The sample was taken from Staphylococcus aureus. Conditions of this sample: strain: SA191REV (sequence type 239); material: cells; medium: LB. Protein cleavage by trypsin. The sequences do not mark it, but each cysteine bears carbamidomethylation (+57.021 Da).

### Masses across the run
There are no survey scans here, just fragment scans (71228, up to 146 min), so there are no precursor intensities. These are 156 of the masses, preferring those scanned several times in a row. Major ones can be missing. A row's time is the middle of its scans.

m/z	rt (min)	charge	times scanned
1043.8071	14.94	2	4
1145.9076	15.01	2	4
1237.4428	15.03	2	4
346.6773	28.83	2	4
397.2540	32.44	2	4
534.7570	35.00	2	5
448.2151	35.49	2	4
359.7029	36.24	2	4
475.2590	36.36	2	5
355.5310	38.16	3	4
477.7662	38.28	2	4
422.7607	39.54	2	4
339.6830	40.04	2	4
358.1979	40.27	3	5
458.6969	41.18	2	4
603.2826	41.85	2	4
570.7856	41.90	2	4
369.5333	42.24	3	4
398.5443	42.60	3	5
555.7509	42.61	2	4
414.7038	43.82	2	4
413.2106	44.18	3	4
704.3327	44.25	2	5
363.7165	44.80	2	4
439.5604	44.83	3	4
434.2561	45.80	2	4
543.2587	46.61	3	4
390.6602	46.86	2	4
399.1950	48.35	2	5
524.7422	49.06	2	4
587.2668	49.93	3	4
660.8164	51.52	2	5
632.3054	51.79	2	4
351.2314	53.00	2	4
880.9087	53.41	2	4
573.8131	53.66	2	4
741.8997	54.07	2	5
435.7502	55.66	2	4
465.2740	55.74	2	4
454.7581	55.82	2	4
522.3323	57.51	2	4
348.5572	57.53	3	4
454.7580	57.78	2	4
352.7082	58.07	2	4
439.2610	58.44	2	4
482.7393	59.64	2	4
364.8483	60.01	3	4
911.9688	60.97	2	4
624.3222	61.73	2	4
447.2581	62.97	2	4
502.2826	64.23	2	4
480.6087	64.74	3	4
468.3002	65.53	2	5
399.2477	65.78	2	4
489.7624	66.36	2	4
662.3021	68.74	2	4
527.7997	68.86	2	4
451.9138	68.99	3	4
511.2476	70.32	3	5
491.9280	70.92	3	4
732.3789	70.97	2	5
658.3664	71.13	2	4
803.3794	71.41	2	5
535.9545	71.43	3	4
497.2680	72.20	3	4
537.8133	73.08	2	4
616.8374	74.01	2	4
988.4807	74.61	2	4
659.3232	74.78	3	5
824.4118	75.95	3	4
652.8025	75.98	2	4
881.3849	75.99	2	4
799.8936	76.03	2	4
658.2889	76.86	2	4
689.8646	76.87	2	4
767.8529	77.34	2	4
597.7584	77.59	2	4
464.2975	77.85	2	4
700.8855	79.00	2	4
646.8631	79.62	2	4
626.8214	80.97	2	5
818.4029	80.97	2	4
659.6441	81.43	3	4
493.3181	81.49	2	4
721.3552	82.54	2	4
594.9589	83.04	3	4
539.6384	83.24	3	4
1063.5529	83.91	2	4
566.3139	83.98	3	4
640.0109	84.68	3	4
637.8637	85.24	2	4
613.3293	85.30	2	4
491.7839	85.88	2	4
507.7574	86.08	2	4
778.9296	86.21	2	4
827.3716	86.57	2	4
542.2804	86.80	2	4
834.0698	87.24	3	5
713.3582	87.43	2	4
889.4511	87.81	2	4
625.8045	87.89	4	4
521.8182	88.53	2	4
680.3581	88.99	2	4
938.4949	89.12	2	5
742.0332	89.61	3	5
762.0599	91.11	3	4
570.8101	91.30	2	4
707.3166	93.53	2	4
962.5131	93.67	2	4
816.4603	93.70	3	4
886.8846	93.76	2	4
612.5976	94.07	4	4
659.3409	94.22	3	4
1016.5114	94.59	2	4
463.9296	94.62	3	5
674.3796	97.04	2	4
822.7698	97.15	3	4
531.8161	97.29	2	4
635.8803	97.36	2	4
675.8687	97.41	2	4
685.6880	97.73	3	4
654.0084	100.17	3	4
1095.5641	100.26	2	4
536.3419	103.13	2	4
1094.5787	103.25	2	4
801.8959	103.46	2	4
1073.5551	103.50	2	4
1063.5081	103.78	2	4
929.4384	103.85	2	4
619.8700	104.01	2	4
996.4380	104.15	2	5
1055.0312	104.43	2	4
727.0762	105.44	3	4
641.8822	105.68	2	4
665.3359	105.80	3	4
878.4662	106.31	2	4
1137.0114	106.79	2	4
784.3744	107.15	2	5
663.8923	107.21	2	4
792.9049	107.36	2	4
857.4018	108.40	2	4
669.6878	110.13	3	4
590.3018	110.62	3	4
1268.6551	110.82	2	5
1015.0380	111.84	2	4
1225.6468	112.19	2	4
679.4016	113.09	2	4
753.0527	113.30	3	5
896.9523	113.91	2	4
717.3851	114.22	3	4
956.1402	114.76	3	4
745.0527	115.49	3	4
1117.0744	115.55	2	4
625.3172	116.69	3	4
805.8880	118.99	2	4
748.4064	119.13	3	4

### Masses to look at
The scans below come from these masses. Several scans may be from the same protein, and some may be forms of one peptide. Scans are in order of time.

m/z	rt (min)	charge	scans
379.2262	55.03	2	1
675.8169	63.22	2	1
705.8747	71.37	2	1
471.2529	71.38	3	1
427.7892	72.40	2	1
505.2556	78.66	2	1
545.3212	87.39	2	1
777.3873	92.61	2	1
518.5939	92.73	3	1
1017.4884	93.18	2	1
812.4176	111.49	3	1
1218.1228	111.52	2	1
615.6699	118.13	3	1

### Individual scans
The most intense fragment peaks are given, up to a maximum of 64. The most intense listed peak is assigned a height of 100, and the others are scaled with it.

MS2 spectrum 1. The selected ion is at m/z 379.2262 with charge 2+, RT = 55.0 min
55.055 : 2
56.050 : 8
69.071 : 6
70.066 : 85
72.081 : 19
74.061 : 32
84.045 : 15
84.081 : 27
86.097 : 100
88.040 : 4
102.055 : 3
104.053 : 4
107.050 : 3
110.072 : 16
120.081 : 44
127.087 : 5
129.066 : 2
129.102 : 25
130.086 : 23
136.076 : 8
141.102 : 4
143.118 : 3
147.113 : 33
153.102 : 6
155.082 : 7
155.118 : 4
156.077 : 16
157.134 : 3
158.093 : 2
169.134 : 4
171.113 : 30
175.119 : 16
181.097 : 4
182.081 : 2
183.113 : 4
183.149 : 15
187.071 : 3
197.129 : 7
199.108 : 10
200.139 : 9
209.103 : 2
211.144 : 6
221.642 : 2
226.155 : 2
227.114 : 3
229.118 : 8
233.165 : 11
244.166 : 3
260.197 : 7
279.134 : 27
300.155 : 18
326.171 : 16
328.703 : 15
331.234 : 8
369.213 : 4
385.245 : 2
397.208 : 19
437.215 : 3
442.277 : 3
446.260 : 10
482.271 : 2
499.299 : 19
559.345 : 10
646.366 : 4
Potential peptides:
1. TPLDAIK (0.99)
Fragment matches: immonium P 70.066, a(1) 74.061, immonium K-NH3 84.081, immonium L/I 86.097, immonium D 88.040, y(1)-H2O 129.102, y(1)-NH3 130.086, y(1) 147.113, a(2) 171.113, b(2)-H2O 181.097, PL-CO internal 183.149, DA internal 187.071, b(2) 199.108, PL internal 211.144, LD internal 229.118, y(2) 260.197, LDA internal 300.155, PLD internal 326.171, y(6) 2+ 328.703, y(3) 331.234, PLDA internal 397.208, y(4) 446.260, y(5) 559.345

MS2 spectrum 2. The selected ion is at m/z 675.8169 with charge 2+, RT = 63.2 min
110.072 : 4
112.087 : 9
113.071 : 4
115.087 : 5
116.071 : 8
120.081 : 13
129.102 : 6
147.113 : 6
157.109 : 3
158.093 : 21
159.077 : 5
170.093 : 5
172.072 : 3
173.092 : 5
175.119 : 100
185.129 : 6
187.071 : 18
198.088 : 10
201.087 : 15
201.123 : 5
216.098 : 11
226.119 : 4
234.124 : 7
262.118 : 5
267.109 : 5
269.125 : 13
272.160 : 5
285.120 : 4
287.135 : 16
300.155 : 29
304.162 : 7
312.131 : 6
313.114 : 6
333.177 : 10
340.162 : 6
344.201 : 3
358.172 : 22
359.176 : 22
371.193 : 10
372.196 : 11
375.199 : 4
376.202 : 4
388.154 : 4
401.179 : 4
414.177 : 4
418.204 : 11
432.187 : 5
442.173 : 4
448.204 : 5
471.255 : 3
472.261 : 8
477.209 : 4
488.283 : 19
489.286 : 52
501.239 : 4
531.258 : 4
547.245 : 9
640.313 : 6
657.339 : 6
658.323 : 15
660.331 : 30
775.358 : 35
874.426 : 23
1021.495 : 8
Potential peptides:
1. GGTNFVDIENER (0.99)
Fragment matches: immonium R-NH3 112.087, immonium F 120.081, y(1)-H2O 157.109, y(1)-NH3 158.093, GT internal 159.077, y(1) 175.119, b(3)-H2O 198.088, b(3) 216.098, NF-CO internal 234.124, NF internal 262.118, y(2)-NH3 287.135, y(2) 304.162, b(4)-H2O 312.131, b(4)-NH3 313.114, y(3)-NH3 401.179, y(3) 418.204, b(5) 477.209, y(4) 547.245, y(5) 660.331, y(6) 775.358, y(7) 874.426, y(8) 1021.495

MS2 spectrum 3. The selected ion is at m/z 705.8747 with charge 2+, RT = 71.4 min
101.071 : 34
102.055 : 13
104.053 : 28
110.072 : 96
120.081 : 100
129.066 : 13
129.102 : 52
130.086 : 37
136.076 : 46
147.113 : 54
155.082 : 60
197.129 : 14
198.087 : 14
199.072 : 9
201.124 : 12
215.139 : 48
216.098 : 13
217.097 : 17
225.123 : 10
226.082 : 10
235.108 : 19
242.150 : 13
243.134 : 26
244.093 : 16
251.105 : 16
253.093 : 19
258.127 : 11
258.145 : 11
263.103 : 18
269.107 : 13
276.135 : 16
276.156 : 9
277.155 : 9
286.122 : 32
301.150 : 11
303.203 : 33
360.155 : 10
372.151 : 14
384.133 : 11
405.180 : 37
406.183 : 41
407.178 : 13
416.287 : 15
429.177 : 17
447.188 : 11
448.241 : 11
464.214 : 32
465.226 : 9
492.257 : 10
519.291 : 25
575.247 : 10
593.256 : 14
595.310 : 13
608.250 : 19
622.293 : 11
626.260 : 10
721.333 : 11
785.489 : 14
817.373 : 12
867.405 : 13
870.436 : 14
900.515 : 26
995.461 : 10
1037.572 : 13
Potential peptides:
1. ELMHDLQQIGVK (0.99)
Fragment matches: immonium Q 101.071, a(1) 102.055, immonium M 104.053, immonium H 110.072, y(1)-H2O 129.102, y(1)-NH3 130.086, y(1) 147.113, a(2) 215.139, b(2)-H2O 225.123, b(2) 243.134, y(3) 303.203, MHD internal 384.133, y(4) 416.287, y(9) 2+ 519.291, b(5)-H2O 608.250, b(5) 626.260, b(6)-H2O 721.333, y(7) 785.489, b(7) 867.405, y(8) 900.515, b(8) 995.461, y(9) 1037.572

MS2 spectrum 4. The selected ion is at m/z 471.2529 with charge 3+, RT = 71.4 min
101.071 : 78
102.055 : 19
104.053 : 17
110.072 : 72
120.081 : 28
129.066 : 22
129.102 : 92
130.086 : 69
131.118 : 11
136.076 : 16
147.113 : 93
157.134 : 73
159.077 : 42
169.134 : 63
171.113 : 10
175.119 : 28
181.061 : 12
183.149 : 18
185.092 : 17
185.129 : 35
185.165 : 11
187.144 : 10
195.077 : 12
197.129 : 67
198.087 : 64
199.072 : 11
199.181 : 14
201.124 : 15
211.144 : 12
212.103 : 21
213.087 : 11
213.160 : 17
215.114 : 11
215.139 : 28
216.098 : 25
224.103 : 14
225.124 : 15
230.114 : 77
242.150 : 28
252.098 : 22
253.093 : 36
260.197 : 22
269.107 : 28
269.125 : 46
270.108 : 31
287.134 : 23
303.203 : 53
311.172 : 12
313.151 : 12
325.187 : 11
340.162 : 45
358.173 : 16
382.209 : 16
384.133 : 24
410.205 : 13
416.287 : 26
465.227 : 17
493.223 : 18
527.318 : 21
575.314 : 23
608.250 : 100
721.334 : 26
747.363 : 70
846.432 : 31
Potential peptides:
1. ELMHDLQQIGVK via the M+1 peak (0.90)
Fragment matches: immonium Q 101.071, a(1) 102.055, immonium M 104.053, immonium H 110.072, y(1)-H2O 129.102, y(1)-NH3 130.086, y(1) 147.113, a(2) 215.139, b(2)-H2O 225.124, y(3) 303.203, MHD internal 384.133, y(4) 416.287, b(4)-H2O 493.223, y(5)-NH3 527.318, b(5)-H2O 608.250, b(6)-H2O 721.334

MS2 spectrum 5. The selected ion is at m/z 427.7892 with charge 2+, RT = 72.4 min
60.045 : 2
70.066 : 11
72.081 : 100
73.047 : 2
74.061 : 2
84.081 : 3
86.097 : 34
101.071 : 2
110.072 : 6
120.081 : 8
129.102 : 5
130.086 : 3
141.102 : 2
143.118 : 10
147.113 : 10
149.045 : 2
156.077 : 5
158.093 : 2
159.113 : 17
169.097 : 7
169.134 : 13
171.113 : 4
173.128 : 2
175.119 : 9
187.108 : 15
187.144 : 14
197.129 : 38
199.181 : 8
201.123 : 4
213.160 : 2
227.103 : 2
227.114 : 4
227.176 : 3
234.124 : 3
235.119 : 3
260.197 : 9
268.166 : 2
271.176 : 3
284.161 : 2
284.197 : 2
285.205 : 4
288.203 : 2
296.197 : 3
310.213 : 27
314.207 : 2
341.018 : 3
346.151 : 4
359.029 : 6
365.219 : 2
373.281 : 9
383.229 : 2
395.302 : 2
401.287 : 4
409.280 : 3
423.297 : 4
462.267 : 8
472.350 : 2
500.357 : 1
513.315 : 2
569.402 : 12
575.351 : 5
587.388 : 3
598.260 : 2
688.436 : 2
Potential peptides:
1. VSVPVIIK (0.99)
Fragment matches: immonium S 60.045, immonium P 70.066, immonium V 72.081, immonium K-NH3 84.081, immonium L/I 86.097, y(1)-H2O 129.102, y(1)-NH3 130.086, y(1) 147.113, a(2) 159.113, b(2)-H2O 169.097, VP-CO internal 169.134, b(2) 187.108, VP internal 197.129, II-CO internal 199.181, VI internal 213.160, II internal 227.176, y(2) 260.197, b(3)-H2O 268.166, SVP internal 284.161, y(5) 2+ 285.205, VPV internal 296.197, PVI internal 310.213, b(4)-H2O 365.219, y(3) 373.281, b(4) 383.229, VPVI internal 409.280, PVII internal 423.297, y(4) 472.350, y(5) 569.402
Looks chimeric with: HPEYAVSVLLR (3+), giving y(1) 175.119, b(2) 235.119, y(2) 288.203, y(3) 401.287, y(4) 500.357, y(5) 587.388, b(5) 598.260

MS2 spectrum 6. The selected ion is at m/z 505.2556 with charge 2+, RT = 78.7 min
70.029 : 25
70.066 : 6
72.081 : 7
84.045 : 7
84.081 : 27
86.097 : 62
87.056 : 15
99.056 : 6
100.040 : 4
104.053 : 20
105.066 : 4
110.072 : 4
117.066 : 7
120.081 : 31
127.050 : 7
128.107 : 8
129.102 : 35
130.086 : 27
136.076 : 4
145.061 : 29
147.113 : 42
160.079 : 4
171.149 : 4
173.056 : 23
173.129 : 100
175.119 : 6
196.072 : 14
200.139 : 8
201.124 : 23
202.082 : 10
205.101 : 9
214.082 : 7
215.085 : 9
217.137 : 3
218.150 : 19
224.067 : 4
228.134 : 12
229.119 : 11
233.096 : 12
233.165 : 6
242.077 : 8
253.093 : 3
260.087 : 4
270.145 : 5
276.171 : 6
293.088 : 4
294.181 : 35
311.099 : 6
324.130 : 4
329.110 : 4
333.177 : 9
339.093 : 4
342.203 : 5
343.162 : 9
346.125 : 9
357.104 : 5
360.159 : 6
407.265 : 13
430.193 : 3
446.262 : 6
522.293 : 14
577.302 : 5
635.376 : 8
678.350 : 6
Potential peptides:
1. SIMTMLDAK (0.99)
Fragment matches: immonium K-NH3 84.081, immonium L/I 86.097, immonium M 104.053, y(1)-H2O 129.102, y(1)-NH3 130.086, y(1) 147.113, a(2) 173.129, y(2)-H2O 200.139, b(2) 201.124, y(2) 218.150, y(3) 333.177, MLD internal 360.159, y(4) 446.262, y(5) 577.302, y(6) 678.350

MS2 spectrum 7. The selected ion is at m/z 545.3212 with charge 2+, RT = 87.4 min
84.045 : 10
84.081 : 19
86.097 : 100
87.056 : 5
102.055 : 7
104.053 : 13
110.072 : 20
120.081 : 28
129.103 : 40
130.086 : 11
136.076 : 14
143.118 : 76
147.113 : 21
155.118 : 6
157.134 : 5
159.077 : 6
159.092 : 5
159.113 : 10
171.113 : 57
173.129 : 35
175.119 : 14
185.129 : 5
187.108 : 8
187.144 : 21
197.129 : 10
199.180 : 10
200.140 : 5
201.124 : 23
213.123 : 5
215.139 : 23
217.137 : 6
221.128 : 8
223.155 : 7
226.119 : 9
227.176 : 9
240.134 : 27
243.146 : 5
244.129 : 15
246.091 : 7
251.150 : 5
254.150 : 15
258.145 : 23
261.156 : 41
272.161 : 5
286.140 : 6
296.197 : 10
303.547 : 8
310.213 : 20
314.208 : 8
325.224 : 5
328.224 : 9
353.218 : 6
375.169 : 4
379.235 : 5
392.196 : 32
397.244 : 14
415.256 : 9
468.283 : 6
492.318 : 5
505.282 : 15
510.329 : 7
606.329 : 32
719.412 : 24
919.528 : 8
Potential peptides:
1. VASLLTLMNK (0.99)
Fragment matches: immonium K-NH3 84.081, immonium L/I 86.097, immonium N 87.056, immonium M 104.053, y(1)-H2O 129.103, y(1)-NH3 130.086, a(2) 143.118, y(1) 147.113, AS internal 159.077, b(2) 171.113, SL-CO internal 173.129, LT-CO internal 187.144, LT-H2O internal 197.129, LL-CO internal 199.180, SL internal 201.124, LT internal 215.139, LL internal 227.176, b(3)-H2O 240.134, y(2)-H2O 243.146, y(2)-NH3 244.129, MN internal 246.091, ASL-H2O internal 254.150, b(3) 258.145, y(2) 261.156, ASL internal 272.161, SLL-H2O internal 296.197, LLT-H2O internal 310.213, SLL internal 314.208, LLT internal 328.224, b(4)-H2O 353.218, y(3)-NH3 375.169, y(3) 392.196, SLLT internal 415.256, y(4) 505.282, y(5) 606.329, y(6) 719.412, y(8) 919.528

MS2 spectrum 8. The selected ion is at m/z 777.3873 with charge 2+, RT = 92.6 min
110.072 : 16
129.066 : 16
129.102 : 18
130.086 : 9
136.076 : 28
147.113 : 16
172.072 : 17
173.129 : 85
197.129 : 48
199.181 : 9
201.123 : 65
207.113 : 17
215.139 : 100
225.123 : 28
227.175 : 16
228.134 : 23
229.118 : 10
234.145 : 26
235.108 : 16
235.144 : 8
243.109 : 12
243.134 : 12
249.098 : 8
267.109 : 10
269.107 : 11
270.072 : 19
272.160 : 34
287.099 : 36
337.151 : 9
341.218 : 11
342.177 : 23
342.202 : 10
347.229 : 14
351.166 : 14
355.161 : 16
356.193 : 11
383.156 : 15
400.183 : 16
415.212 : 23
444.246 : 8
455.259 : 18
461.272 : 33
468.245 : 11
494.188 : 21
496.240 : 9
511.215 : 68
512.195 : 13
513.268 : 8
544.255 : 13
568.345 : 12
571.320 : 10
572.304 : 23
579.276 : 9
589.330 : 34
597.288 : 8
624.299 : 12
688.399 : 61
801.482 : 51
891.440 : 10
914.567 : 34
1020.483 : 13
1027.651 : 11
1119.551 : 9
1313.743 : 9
Potential peptides:
1. TVAYVESFIEHMK (0.99)
Fragment matches: immonium H 110.072, y(1)-H2O 129.102, y(1)-NH3 130.086, immonium Y 136.076, y(1) 147.113, a(2) 173.129, b(2) 201.123, b(3) 272.160, y(3) 415.212, y(4) 544.255, y(7) 891.440, y(8) 1020.483, y(9) 1119.551

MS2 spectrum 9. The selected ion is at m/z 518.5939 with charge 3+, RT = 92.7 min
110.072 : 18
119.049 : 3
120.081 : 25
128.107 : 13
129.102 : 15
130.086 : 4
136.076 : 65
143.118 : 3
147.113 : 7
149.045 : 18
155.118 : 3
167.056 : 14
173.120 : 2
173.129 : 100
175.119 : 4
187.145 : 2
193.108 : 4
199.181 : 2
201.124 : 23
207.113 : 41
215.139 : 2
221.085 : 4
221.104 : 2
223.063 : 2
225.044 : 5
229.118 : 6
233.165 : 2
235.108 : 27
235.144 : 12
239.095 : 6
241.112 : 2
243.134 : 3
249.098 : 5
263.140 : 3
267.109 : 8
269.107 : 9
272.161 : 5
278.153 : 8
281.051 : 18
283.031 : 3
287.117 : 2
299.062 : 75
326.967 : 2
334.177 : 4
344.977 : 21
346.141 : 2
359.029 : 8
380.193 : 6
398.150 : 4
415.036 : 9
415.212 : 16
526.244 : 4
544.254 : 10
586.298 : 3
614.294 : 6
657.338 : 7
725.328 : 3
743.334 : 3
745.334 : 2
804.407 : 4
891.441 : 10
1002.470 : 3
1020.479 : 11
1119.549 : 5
Same neutral mass as scan 8, at another charge and at about the same time. The peaks in common include that scan's b(2), b(3), y(1), y(3), y(4), y(7), y(8) and y(9).
Potential peptides:
1. TVAYVESFIEHMK (0.99)
Fragment matches: immonium H 110.072, immonium F 120.081, y(1)-H2O 129.102, y(1)-NH3 130.086, immonium Y 136.076, y(1) 147.113, a(2) 173.129, b(2) 201.124, AY-CO internal 207.113, IE-CO internal 215.139, VE internal 229.118, AY internal 235.108, YV-CO internal 235.144, HM-CO internal 241.112, IE internal 243.134, EH-H2O internal 249.098, YV internal 263.140, EH internal 267.109, HM internal 269.107, b(3) 272.161, y(2) 278.153, VAY internal 334.177, IEH internal 380.193, EHM internal 398.150, y(3) 415.212, y(4)-H2O 526.244, y(4) 544.254, y(5) 657.338, y(6) 804.407, y(7) 891.441, y(8)-H2O 1002.470, y(8) 1020.479, y(9) 1119.549

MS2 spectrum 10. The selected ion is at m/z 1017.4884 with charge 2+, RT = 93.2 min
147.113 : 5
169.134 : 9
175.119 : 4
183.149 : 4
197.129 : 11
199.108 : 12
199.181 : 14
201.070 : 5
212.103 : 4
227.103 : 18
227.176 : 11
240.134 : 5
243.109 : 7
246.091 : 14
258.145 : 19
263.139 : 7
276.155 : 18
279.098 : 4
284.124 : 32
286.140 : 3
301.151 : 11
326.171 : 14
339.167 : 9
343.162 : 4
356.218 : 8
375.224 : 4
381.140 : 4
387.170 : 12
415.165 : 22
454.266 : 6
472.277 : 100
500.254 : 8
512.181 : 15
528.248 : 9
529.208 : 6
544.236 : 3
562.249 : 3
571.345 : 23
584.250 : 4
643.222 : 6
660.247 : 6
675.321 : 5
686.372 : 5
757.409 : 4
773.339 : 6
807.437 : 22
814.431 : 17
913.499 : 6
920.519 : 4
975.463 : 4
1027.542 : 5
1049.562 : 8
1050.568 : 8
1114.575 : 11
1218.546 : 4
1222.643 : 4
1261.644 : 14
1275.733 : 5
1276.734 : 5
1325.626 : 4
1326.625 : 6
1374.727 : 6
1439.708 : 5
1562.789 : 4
Potential peptides:
1. MNPEGMIFSNVGADVPVEK (0.99)
Fragment matches: y(1) 147.113, VP-CO internal 169.134, VP internal 197.129, PE-CO internal 199.108, NP internal 212.103, PE internal 227.103, b(2) 246.091, y(2)-H2O 258.145, y(2) 276.155, PEG internal 284.124, ADV internal 286.140, SNV internal 301.151, PVE internal 326.171, VGAD internal 343.162, y(3) 375.224, PEGM internal 415.165, y(4)-H2O 454.266, y(4) 472.277, b(5)-NH3 512.181, PEGMI internal 528.248, b(5) 529.208, y(5) 571.345, b(6)-NH3 643.222, b(6) 660.247, PEGMIF internal 675.321, y(6) 686.372, y(7) 757.409, b(7) 773.339, y(8) 814.431, y(9) 913.499, y(10) 1027.542, y(11) 1114.575, y(12) 1261.644, y(13) 1374.727, y(15) 1562.789

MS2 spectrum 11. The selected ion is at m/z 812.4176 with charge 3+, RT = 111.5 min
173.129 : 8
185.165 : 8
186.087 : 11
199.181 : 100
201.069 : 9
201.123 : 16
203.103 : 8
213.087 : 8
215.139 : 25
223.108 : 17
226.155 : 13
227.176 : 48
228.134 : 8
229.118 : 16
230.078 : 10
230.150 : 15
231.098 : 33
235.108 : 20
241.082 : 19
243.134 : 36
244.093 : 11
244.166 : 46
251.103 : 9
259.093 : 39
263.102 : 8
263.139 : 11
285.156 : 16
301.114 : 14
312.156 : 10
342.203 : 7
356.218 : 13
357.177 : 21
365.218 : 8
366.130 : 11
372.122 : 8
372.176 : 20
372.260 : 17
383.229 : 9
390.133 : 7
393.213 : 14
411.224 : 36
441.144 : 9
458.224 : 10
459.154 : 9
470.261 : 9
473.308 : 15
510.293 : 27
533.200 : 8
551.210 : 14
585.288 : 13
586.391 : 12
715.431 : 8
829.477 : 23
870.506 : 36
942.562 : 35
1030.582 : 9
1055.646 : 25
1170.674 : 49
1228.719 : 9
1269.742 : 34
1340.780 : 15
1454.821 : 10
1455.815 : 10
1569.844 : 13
Potential peptides:
1. ILEEMSYDNAVDILNELTKPK (0.99)
Fragment matches: a(2) 199.181, y(2)-H2O 226.155, b(2) 227.176, y(2) 244.166, NAV internal 285.156, DNA internal 301.114, DIL internal 342.203, b(3) 356.218, LNE internal 357.177, SYD internal 366.130, EEM-H2O internal 372.122, LEE internal 372.176, y(3) 372.260, EEM internal 390.133, NELT internal 458.224, ILNE internal 470.261, y(4) 473.308, y(5) 586.391, y(6) 715.431, y(7) 829.477, y(8) 942.562, y(9) 1055.646, y(10) 1170.674, y(11) 1269.742, y(12) 1340.780, y(13) 1454.821, y(13) iso1 1455.815, y(14) 1569.844

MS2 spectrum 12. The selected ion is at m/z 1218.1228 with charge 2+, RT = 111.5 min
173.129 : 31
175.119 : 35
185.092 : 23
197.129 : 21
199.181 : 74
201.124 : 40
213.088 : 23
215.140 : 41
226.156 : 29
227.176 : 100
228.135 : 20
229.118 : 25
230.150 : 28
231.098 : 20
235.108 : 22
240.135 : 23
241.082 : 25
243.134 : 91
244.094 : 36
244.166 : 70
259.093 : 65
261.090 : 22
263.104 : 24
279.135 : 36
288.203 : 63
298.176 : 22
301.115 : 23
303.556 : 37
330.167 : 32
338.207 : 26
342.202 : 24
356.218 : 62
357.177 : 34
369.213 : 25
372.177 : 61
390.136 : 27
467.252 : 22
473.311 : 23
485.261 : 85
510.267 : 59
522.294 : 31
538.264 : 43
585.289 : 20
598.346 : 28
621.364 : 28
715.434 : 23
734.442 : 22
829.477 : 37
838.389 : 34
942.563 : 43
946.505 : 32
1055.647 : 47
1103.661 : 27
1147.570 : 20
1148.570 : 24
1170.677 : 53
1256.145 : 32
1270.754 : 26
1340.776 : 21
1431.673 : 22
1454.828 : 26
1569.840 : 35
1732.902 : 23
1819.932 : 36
The same neutral mass as scan 11, in a different charge state and at about the same time. The peaks in common include that scan's y(6), y(7), y(8), y(9), y(10), y(12), y(13) and y(14).
Potential peptides:
1. ILEEMSYDNAVDILNELTKPK (0.99)
Fragment matches: a(2) 199.181, y(2)-H2O 226.156, b(2) 227.176, y(2) 244.166, DNA internal 301.115, b(3)-H2O 338.207, DIL internal 342.202, b(3) 356.218, LNE internal 357.177, LEE internal 372.177, EEM internal 390.136, b(4)-H2O 467.252, y(4) 473.311, b(4) 485.261, y(6) 715.434, y(7) 829.477, y(8) 942.563, y(9) 1055.647, y(10) 1170.677, y(12) 1340.776, y(13) 1454.828, y(14) 1569.840, y(15) 1732.902, y(16) 1819.932

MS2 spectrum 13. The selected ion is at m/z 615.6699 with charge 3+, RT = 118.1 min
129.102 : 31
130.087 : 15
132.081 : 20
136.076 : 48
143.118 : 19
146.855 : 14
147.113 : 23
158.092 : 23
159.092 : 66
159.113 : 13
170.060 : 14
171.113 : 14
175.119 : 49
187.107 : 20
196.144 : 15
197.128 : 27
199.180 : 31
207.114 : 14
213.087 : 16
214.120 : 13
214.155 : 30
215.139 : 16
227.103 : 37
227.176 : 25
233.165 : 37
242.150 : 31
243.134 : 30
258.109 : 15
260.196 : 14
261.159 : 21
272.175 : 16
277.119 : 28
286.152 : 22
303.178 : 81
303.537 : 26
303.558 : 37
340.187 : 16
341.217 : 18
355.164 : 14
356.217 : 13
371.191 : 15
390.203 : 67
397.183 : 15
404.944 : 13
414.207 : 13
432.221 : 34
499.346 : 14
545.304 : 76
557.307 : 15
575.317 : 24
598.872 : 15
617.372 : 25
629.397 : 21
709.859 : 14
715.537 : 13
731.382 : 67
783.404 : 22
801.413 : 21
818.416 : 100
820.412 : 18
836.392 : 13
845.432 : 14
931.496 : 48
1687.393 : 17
Potential peptides:
1. QIVFSPEILSWIEQR (0.99)
Fragment matches: y(1)-NH3 158.092, immonium W 159.092, y(1) 175.119, IL-CO internal 199.180, a(2) 214.155, EI-CO internal 215.139, PE internal 227.103, IL internal 227.176, b(2) 242.150, EI internal 243.134, EQ internal 258.109, y(2)-NH3 286.152, y(2) 303.178, PEI internal 340.187, b(3) 341.217, EIL internal 356.217, IEQ internal 371.191, y(3)-H2O 414.207, y(3) 432.221, y(4) 545.304, b(5)-H2O 557.307, b(5) 575.317, y(5) 731.382, b(7)-H2O 783.404, b(7) 801.413, y(6) 818.416, y(7) 931.496

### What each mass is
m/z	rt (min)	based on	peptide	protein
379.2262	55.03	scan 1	TPLDAIK	fni
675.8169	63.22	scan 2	GGTNFVDIENER	fni
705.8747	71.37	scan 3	ELMHDLQQIGVK	fni
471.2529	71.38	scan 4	ELMHDLQQIGVK via the M+1 peak	fni
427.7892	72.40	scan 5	VSVPVIIK	fni
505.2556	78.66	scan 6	SIMTMLDAK	fni
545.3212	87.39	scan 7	VASLLTLMNK	mgtE
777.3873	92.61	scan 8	TVAYVESFIEHMK	fni
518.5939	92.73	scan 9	TVAYVESFIEHMK	fni
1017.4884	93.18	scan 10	MNPEGMIFSNVGADVPVEK	fni
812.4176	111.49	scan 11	ILEEMSYDNAVDILNELTKPK	mgtE
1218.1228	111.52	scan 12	ILEEMSYDNAVDILNELTKPK	mgtE
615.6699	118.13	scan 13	QIVFSPEILSWIEQR	fni

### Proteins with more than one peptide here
- Scans 1, 2, 3, 4, 5, 6, 8, 9, 10 and 13: 8 peptides of Isopentenyl-diphosphate delta-isomerase (fni, P58052). These scans cover residues 115-133, 179-186, 195-206, 214-225, 265-271, 298-319 and 328-342 of its 349 residues.
- Scans 7, 11 and 12: 2 peptides of Magnesium transporter MgtE (mgtE, A0A6G4QDH0). These scans cover residues 98-128 of its 461 residues.